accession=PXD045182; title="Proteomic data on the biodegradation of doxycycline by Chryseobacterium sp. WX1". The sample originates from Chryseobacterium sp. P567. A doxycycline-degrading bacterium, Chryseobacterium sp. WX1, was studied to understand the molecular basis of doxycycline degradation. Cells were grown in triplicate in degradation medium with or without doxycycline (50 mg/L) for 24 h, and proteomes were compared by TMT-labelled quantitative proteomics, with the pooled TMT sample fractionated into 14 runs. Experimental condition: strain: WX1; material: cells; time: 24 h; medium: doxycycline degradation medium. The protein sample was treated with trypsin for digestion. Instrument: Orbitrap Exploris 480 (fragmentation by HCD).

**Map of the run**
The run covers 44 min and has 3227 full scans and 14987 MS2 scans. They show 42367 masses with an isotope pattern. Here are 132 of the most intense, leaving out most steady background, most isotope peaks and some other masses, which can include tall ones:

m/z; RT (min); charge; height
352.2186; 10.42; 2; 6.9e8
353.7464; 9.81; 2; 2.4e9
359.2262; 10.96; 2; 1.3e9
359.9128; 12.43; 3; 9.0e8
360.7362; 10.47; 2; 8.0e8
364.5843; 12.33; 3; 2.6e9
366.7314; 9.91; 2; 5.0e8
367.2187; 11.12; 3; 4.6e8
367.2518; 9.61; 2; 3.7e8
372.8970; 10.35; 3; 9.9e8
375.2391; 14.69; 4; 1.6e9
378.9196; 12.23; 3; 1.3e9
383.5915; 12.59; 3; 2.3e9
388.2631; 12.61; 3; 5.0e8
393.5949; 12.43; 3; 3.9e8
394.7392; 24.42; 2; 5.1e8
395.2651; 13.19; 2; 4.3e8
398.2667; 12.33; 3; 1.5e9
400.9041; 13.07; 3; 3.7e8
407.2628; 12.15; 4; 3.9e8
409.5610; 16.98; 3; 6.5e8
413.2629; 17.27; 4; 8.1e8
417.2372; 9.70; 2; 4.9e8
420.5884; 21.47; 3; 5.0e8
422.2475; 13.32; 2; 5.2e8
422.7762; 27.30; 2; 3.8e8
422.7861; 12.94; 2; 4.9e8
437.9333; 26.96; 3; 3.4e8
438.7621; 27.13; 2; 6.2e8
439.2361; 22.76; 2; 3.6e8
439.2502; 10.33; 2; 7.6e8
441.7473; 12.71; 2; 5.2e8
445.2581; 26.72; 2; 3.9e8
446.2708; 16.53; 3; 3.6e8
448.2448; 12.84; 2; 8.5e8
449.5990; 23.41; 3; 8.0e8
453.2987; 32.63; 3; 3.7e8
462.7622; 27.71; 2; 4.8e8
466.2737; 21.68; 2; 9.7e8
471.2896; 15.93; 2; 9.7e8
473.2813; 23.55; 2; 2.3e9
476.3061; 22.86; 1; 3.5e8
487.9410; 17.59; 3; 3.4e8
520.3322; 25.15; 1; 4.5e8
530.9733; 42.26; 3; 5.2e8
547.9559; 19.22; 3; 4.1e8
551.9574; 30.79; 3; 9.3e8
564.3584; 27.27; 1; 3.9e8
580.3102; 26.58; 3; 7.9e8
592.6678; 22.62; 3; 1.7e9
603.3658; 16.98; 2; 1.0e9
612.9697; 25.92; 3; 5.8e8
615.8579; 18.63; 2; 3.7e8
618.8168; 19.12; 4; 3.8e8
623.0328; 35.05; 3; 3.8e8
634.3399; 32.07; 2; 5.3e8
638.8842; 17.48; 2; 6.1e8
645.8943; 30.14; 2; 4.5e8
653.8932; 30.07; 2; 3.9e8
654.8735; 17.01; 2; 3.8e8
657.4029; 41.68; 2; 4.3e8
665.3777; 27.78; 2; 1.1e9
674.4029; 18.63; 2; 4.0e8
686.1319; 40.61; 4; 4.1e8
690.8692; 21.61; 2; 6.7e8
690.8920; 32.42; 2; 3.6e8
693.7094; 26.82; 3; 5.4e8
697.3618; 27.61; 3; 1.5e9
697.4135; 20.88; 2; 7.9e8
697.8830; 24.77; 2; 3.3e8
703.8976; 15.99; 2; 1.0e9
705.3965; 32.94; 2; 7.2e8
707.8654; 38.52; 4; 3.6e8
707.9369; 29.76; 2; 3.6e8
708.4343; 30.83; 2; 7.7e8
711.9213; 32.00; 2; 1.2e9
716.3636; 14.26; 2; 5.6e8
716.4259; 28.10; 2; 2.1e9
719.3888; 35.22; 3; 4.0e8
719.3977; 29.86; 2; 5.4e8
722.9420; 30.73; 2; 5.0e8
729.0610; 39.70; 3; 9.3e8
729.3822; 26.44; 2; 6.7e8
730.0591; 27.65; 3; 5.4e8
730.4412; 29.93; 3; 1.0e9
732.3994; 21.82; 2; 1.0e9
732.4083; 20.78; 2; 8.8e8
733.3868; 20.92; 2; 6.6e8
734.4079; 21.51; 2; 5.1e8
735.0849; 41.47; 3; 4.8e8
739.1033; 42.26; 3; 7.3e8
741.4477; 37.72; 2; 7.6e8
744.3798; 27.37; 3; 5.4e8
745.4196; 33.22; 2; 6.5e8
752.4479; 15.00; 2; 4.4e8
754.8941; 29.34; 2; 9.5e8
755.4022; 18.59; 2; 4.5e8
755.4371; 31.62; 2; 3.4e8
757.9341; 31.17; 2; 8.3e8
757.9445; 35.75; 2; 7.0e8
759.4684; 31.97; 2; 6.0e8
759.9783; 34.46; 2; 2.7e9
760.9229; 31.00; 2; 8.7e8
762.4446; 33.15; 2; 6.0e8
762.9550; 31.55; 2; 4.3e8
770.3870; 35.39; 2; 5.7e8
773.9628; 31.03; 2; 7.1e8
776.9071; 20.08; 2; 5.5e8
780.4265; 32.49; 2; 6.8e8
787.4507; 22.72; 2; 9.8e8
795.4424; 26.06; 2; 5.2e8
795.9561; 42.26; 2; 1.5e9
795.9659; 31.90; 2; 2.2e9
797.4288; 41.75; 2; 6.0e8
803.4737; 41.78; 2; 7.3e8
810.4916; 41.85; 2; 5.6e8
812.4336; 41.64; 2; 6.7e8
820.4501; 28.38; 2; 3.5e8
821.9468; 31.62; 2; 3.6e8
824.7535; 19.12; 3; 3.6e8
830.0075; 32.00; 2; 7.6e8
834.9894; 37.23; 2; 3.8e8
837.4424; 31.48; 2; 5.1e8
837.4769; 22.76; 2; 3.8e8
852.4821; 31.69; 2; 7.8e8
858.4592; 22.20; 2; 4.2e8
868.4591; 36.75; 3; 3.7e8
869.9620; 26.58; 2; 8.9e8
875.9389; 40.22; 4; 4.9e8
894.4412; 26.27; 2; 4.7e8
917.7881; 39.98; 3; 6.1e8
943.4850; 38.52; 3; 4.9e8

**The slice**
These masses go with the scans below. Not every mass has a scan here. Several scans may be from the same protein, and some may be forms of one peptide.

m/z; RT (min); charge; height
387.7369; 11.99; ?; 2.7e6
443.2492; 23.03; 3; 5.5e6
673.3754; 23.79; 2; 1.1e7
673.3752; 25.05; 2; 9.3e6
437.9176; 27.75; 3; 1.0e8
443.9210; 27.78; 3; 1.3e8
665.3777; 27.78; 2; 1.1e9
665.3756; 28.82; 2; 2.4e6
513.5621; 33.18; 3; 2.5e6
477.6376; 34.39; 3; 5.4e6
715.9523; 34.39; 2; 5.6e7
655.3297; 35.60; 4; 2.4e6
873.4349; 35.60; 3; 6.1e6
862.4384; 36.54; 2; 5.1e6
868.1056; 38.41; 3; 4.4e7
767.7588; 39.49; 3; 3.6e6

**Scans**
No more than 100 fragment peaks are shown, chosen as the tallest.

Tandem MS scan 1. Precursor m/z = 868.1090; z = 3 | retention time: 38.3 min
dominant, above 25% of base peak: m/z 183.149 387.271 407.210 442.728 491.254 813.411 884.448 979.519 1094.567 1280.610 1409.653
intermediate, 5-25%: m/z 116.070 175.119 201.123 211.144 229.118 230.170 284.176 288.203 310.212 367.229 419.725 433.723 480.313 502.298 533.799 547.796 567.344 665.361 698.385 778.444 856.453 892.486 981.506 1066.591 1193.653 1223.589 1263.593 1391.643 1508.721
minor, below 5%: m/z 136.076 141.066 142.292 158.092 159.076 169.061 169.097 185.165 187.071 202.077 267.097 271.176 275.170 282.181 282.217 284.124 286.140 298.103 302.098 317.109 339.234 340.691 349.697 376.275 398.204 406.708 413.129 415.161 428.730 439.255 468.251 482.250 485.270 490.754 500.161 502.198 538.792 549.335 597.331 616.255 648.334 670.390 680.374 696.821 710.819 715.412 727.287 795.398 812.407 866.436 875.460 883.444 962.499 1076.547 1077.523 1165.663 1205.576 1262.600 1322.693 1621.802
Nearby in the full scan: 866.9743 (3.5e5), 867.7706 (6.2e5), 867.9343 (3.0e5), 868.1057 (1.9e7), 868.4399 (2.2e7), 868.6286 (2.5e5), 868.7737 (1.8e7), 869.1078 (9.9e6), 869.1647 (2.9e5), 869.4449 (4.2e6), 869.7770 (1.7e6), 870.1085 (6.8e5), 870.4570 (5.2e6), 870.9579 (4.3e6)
Best candidate: [TMT6plex]-HLSMDAPLVEGEDSNLYDVLR, secure, 99%
Source protein: RpoD (rpoD, Q5ICN6, Chryseobacterium indologenes)
Annotated peaks:
175.119 → y1
288.203 → y2
387.271 → y3
502.298 → y4
665.361 → y5
778.444 → y6
892.486 → y7
979.519 → y8
1223.589 → y10
1280.610 → y11
1409.653 → y12
1508.721 → y13
1621.802 → y14
367.229 → b1
480.313 → b2
567.344 → b3
284.176 → b3^2
698.385 → b4
349.697 → b4^2
813.411 → b5
407.210 → b5^2
884.448 → b6
442.728 → b6^2
981.506 → b7
491.254 → b7^2
547.796 → b8^2
1193.653 → b9
597.331 → b9^2
1322.693 → b10
158.092 → y1-NH3
271.176 → y2-NH3
485.270 → y4-NH3
648.334 → y5-NH3
875.460 → y7-NH3
962.499 → y8-NH3
1077.523 → y9-NH3
1205.576 → y10-H2O
1262.600 → y11-H2O
1263.593 → y11-NH3
1391.643 → y12-H2O
696.821 → y12-NH3^2
549.335 → b3-H2O
275.170 → b3-H2O^2
680.374 → b4-H2O
340.691 → b4-H2O^2
795.398 → b5-H2O
398.204 → b5-H2O^2
866.436 → b6-H2O
433.723 → b6-H2O^2
482.250 → b7-H2O^2
538.792 → b8-H2O^2
339.234 → a1
670.390 → a4
856.453 → a6
1165.663 → a9
159.076 → internal DA-CO
169.097 → internal AP
183.149 → internal PL-CO
187.071 → internal DA
201.123 → internal LS
211.144 → internal PL
229.118 → internal VE
282.181 → internal APL
284.124 → internal DAP
286.140 → internal VEG
302.098 → internal GED
310.212 → internal PLV
317.109 → internal DSN
439.255 → internal PLVE
136.076 → immonium Y
230.170 → tag ion

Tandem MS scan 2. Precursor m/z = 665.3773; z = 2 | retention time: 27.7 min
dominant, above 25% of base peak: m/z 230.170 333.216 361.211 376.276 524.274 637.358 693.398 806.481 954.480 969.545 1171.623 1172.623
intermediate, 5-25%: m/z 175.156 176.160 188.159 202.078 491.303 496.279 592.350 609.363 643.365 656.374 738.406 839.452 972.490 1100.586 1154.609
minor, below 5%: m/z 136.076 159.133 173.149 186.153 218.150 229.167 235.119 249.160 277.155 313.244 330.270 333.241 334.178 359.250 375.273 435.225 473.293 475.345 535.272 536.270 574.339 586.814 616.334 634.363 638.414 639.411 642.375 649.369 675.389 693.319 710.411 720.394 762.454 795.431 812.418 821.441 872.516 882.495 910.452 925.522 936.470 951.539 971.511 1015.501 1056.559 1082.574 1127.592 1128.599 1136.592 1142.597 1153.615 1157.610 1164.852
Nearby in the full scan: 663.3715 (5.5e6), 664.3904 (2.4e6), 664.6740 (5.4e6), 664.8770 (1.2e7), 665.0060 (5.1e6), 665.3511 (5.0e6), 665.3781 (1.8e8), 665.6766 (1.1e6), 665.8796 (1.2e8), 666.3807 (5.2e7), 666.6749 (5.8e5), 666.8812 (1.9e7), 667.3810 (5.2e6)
Best candidate: [TMT6plex]-MYLTTDK[TMT6plex], secure, 99%
Source protein: Small ribosomal subunit protein uS15 (rpsO, A0A411DQR4, Chryseobacterium indologenes)
Annotated peaks:
376.276 → y1
491.303 → y2
592.350 → y3
693.398 → y4
806.481 → y5
969.545 → y6
361.211 → b1
524.274 → b2
637.358 → b3
738.406 → b4
839.452 → b5
954.480 → b6
359.250 → y1-NH3
473.293 → y2-H2O
574.339 → y3-H2O
675.389 → y4-H2O
951.539 → y6-H2O
720.394 → b4-H2O
821.441 → b5-H2O
936.470 → b6-H2O
333.216 → a1
496.279 → a2
609.363 → a3
710.411 → a4
656.374 → precursor-H2O^2
249.160 → internal YL-CO
277.155 → internal YL
136.076 → immonium Y
230.170 → tag ion

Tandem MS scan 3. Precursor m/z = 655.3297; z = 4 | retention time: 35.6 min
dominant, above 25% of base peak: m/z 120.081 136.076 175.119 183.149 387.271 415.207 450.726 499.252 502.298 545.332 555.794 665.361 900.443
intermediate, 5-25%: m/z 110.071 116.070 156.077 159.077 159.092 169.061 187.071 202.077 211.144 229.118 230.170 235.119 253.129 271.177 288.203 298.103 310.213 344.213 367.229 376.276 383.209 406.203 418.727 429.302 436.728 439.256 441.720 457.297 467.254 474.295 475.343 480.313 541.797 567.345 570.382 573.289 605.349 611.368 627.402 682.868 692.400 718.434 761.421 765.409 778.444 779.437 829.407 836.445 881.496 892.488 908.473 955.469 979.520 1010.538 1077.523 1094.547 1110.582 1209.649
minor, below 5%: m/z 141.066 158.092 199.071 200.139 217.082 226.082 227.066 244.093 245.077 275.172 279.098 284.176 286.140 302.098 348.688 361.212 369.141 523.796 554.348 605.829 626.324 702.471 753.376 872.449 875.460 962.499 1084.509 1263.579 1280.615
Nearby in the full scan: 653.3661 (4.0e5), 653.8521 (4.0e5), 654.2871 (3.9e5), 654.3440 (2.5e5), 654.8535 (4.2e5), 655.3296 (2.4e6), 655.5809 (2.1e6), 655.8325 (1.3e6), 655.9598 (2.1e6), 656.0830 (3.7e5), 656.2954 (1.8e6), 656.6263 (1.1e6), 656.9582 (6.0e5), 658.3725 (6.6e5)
Relative to scan 1, this peptide measures about 15.98 Da heavier. Shared peaks include that scan's y2, y3, y4, y5, y6, y7, y8 and y11. Moved by the same mass, divided by the ion's charge: scan 1's b5 to 829.407, b5^2 to 415.207, b6 to 900.443, b6^2 to 450.726, b7^2 to 499.252.
Best candidate: [TMT6plex]-HLSM[Oxidation]DAPLVEGEDSNLYDVLR, secure, 99%
Source protein: RpoD (rpoD, Q5ICN6, Chryseobacterium indologenes)
Annotated peaks:
175.119 → y1
288.203 → y2
387.271 → y3
502.298 → y4
665.361 → y5
778.444 → y6
892.488 → y7
979.520 → y8
1094.547 → y9
1280.615 → y11
367.229 → b1
480.313 → b2
567.345 → b3
284.176 → b3^2
829.407 → b5
415.207 → b5^2
900.443 → b6
450.726 → b6^2
499.252 → b7^2
1110.582 → b8
555.794 → b8^2
1209.649 → b9
158.092 → y1-NH3
271.177 → y2-NH3
761.421 → y6-NH3
875.460 → y7-NH3
962.499 → y8-NH3
1077.523 → y9-NH3
1263.579 → y11-NH3
275.172 → b3-H2O^2
348.688 → b4-H2O^2
765.409 → b5-CH4SO
406.203 → b5-H2O^2
836.445 → b6-CH4SO
441.720 → b6-H2O^2
872.449 → a6
159.077 → internal DA-CO
183.149 → internal PL-CO
187.071 → internal DA
211.144 → internal PL
217.082 → internal ED-CO
227.066 → internal ED-H2O
229.118 → internal VE
245.077 → internal ED
279.098 → internal YD
286.140 → internal VEG
302.098 → internal GED
310.213 → internal PLV
439.256 → internal PLVE
110.071 → immonium H
136.076 → immonium Y
230.170 → tag ion

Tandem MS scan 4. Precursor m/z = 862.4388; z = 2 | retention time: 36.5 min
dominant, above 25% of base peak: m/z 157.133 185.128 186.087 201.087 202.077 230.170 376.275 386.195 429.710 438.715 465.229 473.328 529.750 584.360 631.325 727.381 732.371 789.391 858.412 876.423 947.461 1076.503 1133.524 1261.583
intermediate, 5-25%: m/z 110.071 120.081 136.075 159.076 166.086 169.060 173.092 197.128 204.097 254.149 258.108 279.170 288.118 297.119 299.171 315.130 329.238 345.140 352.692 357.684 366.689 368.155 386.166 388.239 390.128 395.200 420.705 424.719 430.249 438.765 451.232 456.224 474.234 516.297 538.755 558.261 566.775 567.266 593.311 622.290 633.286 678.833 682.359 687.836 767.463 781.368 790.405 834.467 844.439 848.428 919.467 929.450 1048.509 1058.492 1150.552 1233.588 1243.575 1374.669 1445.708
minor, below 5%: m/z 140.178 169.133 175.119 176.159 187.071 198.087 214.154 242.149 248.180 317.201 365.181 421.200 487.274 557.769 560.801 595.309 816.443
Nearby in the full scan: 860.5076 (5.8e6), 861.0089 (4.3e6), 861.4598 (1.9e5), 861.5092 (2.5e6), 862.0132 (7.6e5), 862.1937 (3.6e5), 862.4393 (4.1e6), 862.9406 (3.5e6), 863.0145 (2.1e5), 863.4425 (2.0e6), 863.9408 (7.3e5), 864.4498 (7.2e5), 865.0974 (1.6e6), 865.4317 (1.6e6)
Best candidate: [TMT6plex]-SAQDTGSAEGQIALF, secure, 99%
Source protein: Small ribosomal subunit protein uS15 (rpsO, A0A411DQR4, Chryseobacterium indologenes)
Annotated peaks:
166.086 → y1
279.170 → y2
317.201 → b1
388.239 → b2
516.297 → b3
631.325 → b4
732.371 → b5
789.391 → b6
876.423 → b7
947.461 → b8
1076.503 → b9
1133.524 → b10
1261.583 → b11
1374.669 → b12
1445.708 → b13
858.412 → b7-H2O
929.450 → b8-H2O
1058.492 → b9-H2O
1243.575 → b11-H2O
848.428 → a7
919.467 → a8
1048.509 → a9
1233.588 → a11
258.108 → internal AEG
288.118 → internal SAE
299.171 → internal GQI
315.130 → internal AQD
345.140 → internal QDT
386.166 → internal AEGQ
120.081 → immonium F
230.170 → tag ion

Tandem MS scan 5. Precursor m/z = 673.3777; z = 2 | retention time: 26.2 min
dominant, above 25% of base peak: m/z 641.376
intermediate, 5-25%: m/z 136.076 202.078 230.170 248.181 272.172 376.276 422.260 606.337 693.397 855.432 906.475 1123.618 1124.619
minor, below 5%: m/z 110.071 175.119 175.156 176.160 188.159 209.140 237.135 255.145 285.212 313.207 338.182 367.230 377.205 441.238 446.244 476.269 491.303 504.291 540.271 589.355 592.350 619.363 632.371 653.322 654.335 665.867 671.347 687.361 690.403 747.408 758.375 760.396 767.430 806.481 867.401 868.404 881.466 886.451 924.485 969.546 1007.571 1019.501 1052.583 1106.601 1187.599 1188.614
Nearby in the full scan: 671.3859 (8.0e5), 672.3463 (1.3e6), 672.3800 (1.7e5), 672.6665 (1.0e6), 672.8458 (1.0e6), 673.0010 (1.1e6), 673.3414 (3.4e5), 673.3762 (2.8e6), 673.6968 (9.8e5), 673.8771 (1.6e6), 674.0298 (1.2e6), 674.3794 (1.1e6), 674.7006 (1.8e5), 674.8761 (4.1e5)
Against scan 2, this peptide measures about 16.00 Da heavier. Recurring here: scan 2's y1, y2, y3, y4, y5 and y6. Shifted by that mass: scan 2's b1 to 377.205, b2 to 540.271.
Best candidate: [TMT6plex]-M[Oxidation]YLTTDK[TMT6plex], secure, 99%
Source protein: Small ribosomal subunit protein uS15 (rpsO, A0A411DQR4, Chryseobacterium indologenes)
Annotated peaks:
376.276 → y1
491.303 → y2
592.350 → y3
693.397 → y4
806.481 → y5
969.546 → y6
377.205 → b1
540.271 → b2
476.269 → y6-H2O^2
589.355 → b3-CH4SO
690.403 → b4-CH4SO
906.475 → b6-CH4SO
641.376 → precursor-CH4SO^2
136.076 → immonium Y
230.170 → tag ion

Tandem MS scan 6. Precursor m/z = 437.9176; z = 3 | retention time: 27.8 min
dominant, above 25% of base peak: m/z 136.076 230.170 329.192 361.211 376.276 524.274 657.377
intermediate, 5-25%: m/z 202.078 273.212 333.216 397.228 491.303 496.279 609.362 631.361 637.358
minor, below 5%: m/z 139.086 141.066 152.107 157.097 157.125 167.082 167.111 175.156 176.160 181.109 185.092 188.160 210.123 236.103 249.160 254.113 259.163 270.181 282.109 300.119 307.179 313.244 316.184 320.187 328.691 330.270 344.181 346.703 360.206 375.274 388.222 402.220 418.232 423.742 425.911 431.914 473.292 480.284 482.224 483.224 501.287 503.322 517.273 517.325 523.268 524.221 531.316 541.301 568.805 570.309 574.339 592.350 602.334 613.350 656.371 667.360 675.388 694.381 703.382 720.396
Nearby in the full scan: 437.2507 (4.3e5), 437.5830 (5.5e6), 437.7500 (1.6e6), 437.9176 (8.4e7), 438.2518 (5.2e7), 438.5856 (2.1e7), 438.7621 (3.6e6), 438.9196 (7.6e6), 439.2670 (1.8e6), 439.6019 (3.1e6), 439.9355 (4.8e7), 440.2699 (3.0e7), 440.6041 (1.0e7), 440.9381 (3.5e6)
Compared with scan 2, the neutral mass is about 18.01 Da lighter. Shared peaks include that scan's b1, b2, b3, y1, y2 and y3. Moved by the same mass: scan 2's b4 to 720.396, y4 to 675.388.
Best candidate: [TMT6plex]-MYLT[Dehydrated]TDK[TMT6plex], probable, 85%; [TMT6plex]-MYLTT[Dehydrated]DK[TMT6plex], outside chance, 5%
The site of the modification is ambiguous.
Source protein: Small ribosomal subunit protein uS15 (rpsO, A0A411DQR4, Chryseobacterium indologenes)
Annotated peaks (first sequence):
376.276 → y1
491.303 → y2
592.350 → y3
675.388 → y4
361.211 → b1
524.274 → b2
637.358 → b3
720.396 → b4
473.292 → y2-H2O
574.339 → y3-H2O
657.377 → y4-H2O
329.192 → y4-H2O^2
333.216 → a1
496.279 → a2
609.362 → a3
431.914 → precursor-H2O^3
656.371 → precursor^2
157.097 → internal T[Dehydrated]T-CO
167.082 → internal T[Dehydrated]T-H2O
185.092 → internal T[Dehydrated]T
282.109 → internal T[Dehydrated]TD-H2O
300.119 → internal T[Dehydrated]TD
136.076 → immonium Y
230.170 → tag ion

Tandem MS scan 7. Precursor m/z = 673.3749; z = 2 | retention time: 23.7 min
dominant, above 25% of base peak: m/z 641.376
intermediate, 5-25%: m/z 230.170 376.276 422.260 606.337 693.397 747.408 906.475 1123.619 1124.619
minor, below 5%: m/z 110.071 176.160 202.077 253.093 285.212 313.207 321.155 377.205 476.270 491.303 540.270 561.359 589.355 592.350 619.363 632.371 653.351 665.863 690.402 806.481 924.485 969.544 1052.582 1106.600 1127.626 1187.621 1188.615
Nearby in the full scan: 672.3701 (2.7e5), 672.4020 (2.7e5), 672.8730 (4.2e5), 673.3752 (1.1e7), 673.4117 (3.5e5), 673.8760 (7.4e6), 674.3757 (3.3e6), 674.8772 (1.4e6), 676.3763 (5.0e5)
The same precursor as scan 5, but 3 min earlier. Shared peaks include scan 5's b1, b2, y1, y2, y3, y4, y5 and y6.
Best candidate: [TMT6plex]-M[Oxidation]YLTTDK[TMT6plex], secure, 99%
Source protein: Small ribosomal subunit protein uS15 (rpsO, A0A411DQR4, Chryseobacterium indologenes)
Annotated peaks:
376.276 → y1
491.303 → y2
592.350 → y3
693.397 → y4
806.481 → y5
969.544 → y6
377.205 → b1
540.270 → b2
653.351 → b3
476.270 → y6-H2O^2
589.355 → b3-CH4SO
690.402 → b4-CH4SO
906.475 → b6-CH4SO
641.376 → precursor-CH4SO^2
230.170 → tag ion

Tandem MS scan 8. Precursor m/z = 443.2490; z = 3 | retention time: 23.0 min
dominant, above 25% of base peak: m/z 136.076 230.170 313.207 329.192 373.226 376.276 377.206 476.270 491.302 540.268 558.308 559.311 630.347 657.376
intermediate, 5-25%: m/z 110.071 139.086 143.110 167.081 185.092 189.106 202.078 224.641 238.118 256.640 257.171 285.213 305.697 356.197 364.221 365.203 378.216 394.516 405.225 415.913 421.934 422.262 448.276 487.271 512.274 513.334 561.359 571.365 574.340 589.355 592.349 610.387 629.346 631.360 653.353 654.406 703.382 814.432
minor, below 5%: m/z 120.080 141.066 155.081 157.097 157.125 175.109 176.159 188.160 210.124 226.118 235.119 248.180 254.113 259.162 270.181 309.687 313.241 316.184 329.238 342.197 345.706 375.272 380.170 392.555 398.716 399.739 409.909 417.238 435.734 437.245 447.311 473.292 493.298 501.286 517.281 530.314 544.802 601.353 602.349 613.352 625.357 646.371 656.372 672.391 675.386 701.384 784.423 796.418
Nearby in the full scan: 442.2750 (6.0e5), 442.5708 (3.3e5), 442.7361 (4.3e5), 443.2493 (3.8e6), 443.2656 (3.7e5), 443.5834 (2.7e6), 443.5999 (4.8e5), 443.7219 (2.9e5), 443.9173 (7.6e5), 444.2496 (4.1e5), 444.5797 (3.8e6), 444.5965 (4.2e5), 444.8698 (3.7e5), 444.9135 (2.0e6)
Relative to scan 6, this peptide measures about 15.99 Da heavier. Shared peaks include scan 6's y1, y2, y3 and y4. Shifted by that mass: scan 6's b1 to 377.206, b2 to 540.268, b3 to 653.353.
Best candidate: [TMT6plex]-M[Oxidation]YLT[Dehydrated]TDK[TMT6plex], probable, 85%; [TMT6plex]-M[Oxidation]YLTT[Dehydrated]DK[TMT6plex], outside chance, 5%
The site of the modification is ambiguous.
Source protein: Small ribosomal subunit protein uS15 (rpsO, A0A411DQR4, Chryseobacterium indologenes)
Annotated peaks (first sequence):
376.276 → y1
491.302 → y2
592.349 → y3
675.386 → y4
476.270 → y6^2
377.206 → b1
540.268 → b2
653.353 → b3
473.292 → y2-H2O
574.340 → y3-H2O
657.376 → y4-H2O
329.192 → y4-H2O^2
589.355 → b3-CH4SO
672.391 → b4-CH4SO
512.274 → a2
625.357 → a3
437.245 → precursor-H2O^3
157.097 → internal T[Dehydrated]T-CO
167.081 → internal T[Dehydrated]T-H2O
185.092 → internal T[Dehydrated]T
136.076 → immonium Y
230.170 → tag ion

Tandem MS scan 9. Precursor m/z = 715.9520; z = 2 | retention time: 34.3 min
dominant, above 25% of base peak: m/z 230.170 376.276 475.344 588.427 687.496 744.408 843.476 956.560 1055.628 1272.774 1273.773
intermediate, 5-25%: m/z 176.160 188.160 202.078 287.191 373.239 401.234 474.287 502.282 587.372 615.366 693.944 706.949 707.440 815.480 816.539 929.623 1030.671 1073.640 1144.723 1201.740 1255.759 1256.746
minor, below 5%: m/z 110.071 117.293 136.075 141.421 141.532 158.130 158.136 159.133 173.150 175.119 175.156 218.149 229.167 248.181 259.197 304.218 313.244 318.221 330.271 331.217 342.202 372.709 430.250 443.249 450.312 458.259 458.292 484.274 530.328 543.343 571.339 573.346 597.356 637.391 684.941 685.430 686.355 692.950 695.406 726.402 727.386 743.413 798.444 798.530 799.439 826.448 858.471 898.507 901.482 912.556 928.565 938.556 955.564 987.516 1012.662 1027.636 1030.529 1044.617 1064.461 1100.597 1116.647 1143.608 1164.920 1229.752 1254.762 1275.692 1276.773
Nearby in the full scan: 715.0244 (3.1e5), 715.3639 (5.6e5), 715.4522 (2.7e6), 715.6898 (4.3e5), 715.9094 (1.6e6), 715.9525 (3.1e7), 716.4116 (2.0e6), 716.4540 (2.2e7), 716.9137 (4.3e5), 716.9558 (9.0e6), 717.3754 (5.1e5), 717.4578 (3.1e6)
Best candidate: [TMT6plex]-GNTLEVLVK[TMT6plex], secure, 99%
Source protein: 2Fe-2S iron-sulfur cluster binding domain-containing protein (EU348_20020, A0A411DSN3, Chryseobacterium indologenes)
Annotated peaks:
376.276 → y1
475.344 → y2
588.427 → y3
687.496 → y4
816.539 → y5
929.623 → y6
1030.671 → y7
1144.723 → y8
287.191 → b1
401.234 → b2
502.282 → b3
615.366 → b4
744.408 → b5
843.476 → b6
956.560 → b7
1055.628 → b8
798.530 → y5-H2O
1012.662 → y7-H2O
484.274 → b3-H2O
597.356 → b4-H2O
726.402 → b5-H2O
727.386 → b5-NH3
826.448 → b6-NH3
938.556 → b7-H2O
259.197 → a1
373.239 → a2
474.287 → a3
587.372 → a4
815.480 → a6
928.565 → a7
1027.636 → a8
706.949 → precursor-H2O^2
707.440 → precursor-NH3^2
342.202 → internal LEV
443.249 → internal TLEV
230.170 → tag ion

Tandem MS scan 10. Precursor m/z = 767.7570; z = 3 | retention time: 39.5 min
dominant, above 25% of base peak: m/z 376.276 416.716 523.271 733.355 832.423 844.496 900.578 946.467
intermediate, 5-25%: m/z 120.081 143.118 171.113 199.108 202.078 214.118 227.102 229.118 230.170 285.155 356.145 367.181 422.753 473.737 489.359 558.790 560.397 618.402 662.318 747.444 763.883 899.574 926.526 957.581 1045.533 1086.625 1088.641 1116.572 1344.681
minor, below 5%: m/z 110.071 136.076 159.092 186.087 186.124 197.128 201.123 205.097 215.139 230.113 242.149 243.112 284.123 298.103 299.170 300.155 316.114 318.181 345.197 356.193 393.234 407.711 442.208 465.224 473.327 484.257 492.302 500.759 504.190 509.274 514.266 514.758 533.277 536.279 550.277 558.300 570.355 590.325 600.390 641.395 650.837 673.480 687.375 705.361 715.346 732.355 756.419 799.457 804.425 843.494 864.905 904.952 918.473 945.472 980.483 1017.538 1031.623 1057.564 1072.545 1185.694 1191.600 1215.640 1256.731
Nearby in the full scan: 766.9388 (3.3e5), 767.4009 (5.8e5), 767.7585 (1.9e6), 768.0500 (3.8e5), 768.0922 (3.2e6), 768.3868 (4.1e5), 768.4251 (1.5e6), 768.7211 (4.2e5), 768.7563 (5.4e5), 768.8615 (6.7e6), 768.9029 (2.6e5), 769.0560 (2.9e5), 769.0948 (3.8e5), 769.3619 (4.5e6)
Best candidate: [TMT6plex]-DTSEAVNVAVEIPEELK[TMT6plex], secure, 99%
Source protein: 2Fe-2S iron-sulfur cluster binding domain-containing protein (EU348_20020, A0A411DSN3, Chryseobacterium indologenes)
Annotated peaks:
376.276 → y1
489.359 → y2
618.402 → y3
747.444 → y4
844.496 → y5
422.753 → y5^2
957.581 → y6
1086.625 → y7
1185.694 → y8
1256.731 → y9
345.197 → b1
533.277 → b3
662.318 → b4
733.355 → b5
832.423 → b6
946.467 → b7
1045.533 → b8
1116.572 → b9
1215.640 → b10
1344.681 → b11
600.390 → y3-H2O
715.346 → b5-H2O
705.361 → a5
804.425 → a6
918.473 → a7
1017.538 → a8
143.118 → internal AV-CO
171.113 → internal AV
186.124 → internal VN-CO
199.108 → internal PE-CO
201.123 → internal VE-CO
214.118 → internal VN
227.102 → internal PE
229.118 → internal VE
285.155 → internal AVN
300.155 → internal EAV
356.145 → internal PEE
230.170 → tag ion

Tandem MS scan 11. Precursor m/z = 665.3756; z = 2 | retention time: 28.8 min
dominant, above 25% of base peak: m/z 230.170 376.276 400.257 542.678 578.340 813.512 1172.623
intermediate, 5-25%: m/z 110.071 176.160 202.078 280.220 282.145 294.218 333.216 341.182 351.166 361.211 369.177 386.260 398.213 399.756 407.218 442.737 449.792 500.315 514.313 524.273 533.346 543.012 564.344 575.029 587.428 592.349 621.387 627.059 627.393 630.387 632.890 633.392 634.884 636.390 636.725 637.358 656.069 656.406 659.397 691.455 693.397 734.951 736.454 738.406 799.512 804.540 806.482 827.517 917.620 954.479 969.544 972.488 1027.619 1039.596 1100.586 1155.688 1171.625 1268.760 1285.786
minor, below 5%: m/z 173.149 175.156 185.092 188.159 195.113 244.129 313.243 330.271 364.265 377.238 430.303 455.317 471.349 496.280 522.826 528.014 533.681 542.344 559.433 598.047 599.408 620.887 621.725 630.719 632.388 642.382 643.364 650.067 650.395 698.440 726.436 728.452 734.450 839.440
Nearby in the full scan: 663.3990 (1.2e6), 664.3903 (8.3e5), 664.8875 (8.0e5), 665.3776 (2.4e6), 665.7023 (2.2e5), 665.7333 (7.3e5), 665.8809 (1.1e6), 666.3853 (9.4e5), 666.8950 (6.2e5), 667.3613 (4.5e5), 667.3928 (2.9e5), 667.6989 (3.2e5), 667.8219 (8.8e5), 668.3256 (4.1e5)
Same precursor as scan 2. Shared peaks include that scan's b3, b4, b6, y1, y3, y4, y5 and y6.
Best candidate: [TMT6plex]-MYLTTDK[TMT6plex], probable, 90%
Source protein: Small ribosomal subunit protein uS15 (rpsO, A0A411DQR4, Chryseobacterium indologenes)
Annotated peaks:
376.276 → y1
592.349 → y3
693.397 → y4
806.482 → y5
969.544 → y6
361.211 → b1
524.273 → b2
637.358 → b3
738.406 → b4
954.479 → b6
333.216 → a1
496.280 → a2
230.170 → tag ion

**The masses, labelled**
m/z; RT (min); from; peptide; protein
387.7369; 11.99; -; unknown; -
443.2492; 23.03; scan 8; [TMT6plex]-M[Oxidation]YLT[Dehydrated]TDK[TMT6plex] (site uncertain); rpsO
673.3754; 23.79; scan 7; [TMT6plex]-M[Oxidation]YLTTDK[TMT6plex]; rpsO
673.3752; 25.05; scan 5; [TMT6plex]-M[Oxidation]YLTTDK[TMT6plex]; rpsO
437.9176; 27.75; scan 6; [TMT6plex]-MYLT[Dehydrated]TDK[TMT6plex] (site uncertain); rpsO
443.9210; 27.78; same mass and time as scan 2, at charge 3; [TMT6plex]-MYLTTDK[TMT6plex]; rpsO
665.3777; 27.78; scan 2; [TMT6plex]-MYLTTDK[TMT6plex]; rpsO
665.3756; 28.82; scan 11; [TMT6plex]-MYLTTDK[TMT6plex]; rpsO
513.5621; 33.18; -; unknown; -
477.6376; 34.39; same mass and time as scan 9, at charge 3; [TMT6plex]-GNTLEVLVK[TMT6plex]; 2Fe-2S iron-sulfur cluster binding domain-containing protein (A0A411DSN3)
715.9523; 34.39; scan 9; [TMT6plex]-GNTLEVLVK[TMT6plex]; 2Fe-2S iron-sulfur cluster binding domain-containing protein (A0A411DSN3)
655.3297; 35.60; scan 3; [TMT6plex]-HLSM[Oxidation]DAPLVEGEDSNLYDVLR; rpoD
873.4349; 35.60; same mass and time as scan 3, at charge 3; [TMT6plex]-HLSM[Oxidation]DAPLVEGEDSNLYDVLR; rpoD
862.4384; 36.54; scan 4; [TMT6plex]-SAQDTGSAEGQIALF; rpsO
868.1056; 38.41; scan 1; [TMT6plex]-HLSMDAPLVEGEDSNLYDVLR; rpoD
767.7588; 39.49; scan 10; [TMT6plex]-DTSEAVNVAVEIPEELK[TMT6plex]; 2Fe-2S iron-sulfur cluster binding domain-containing protein (A0A411DSN3)

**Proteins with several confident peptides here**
- Scans 2, 4, 5, 6, 7, 8 and 11: 2 peptides of Small ribosomal subunit protein uS15 (rpsO, A0A411DQR4, Chryseobacterium indologenes). These scans cover residues 1-7 and 18-32 of its 89 residues.
- Scans 9 and 10: 2 peptides of 2Fe-2S iron-sulfur cluster binding domain-containing protein (EU348_20020, A0A411DSN3, Chryseobacterium indologenes). These scans cover residues 15-31 and 67-75 of its 361 residues.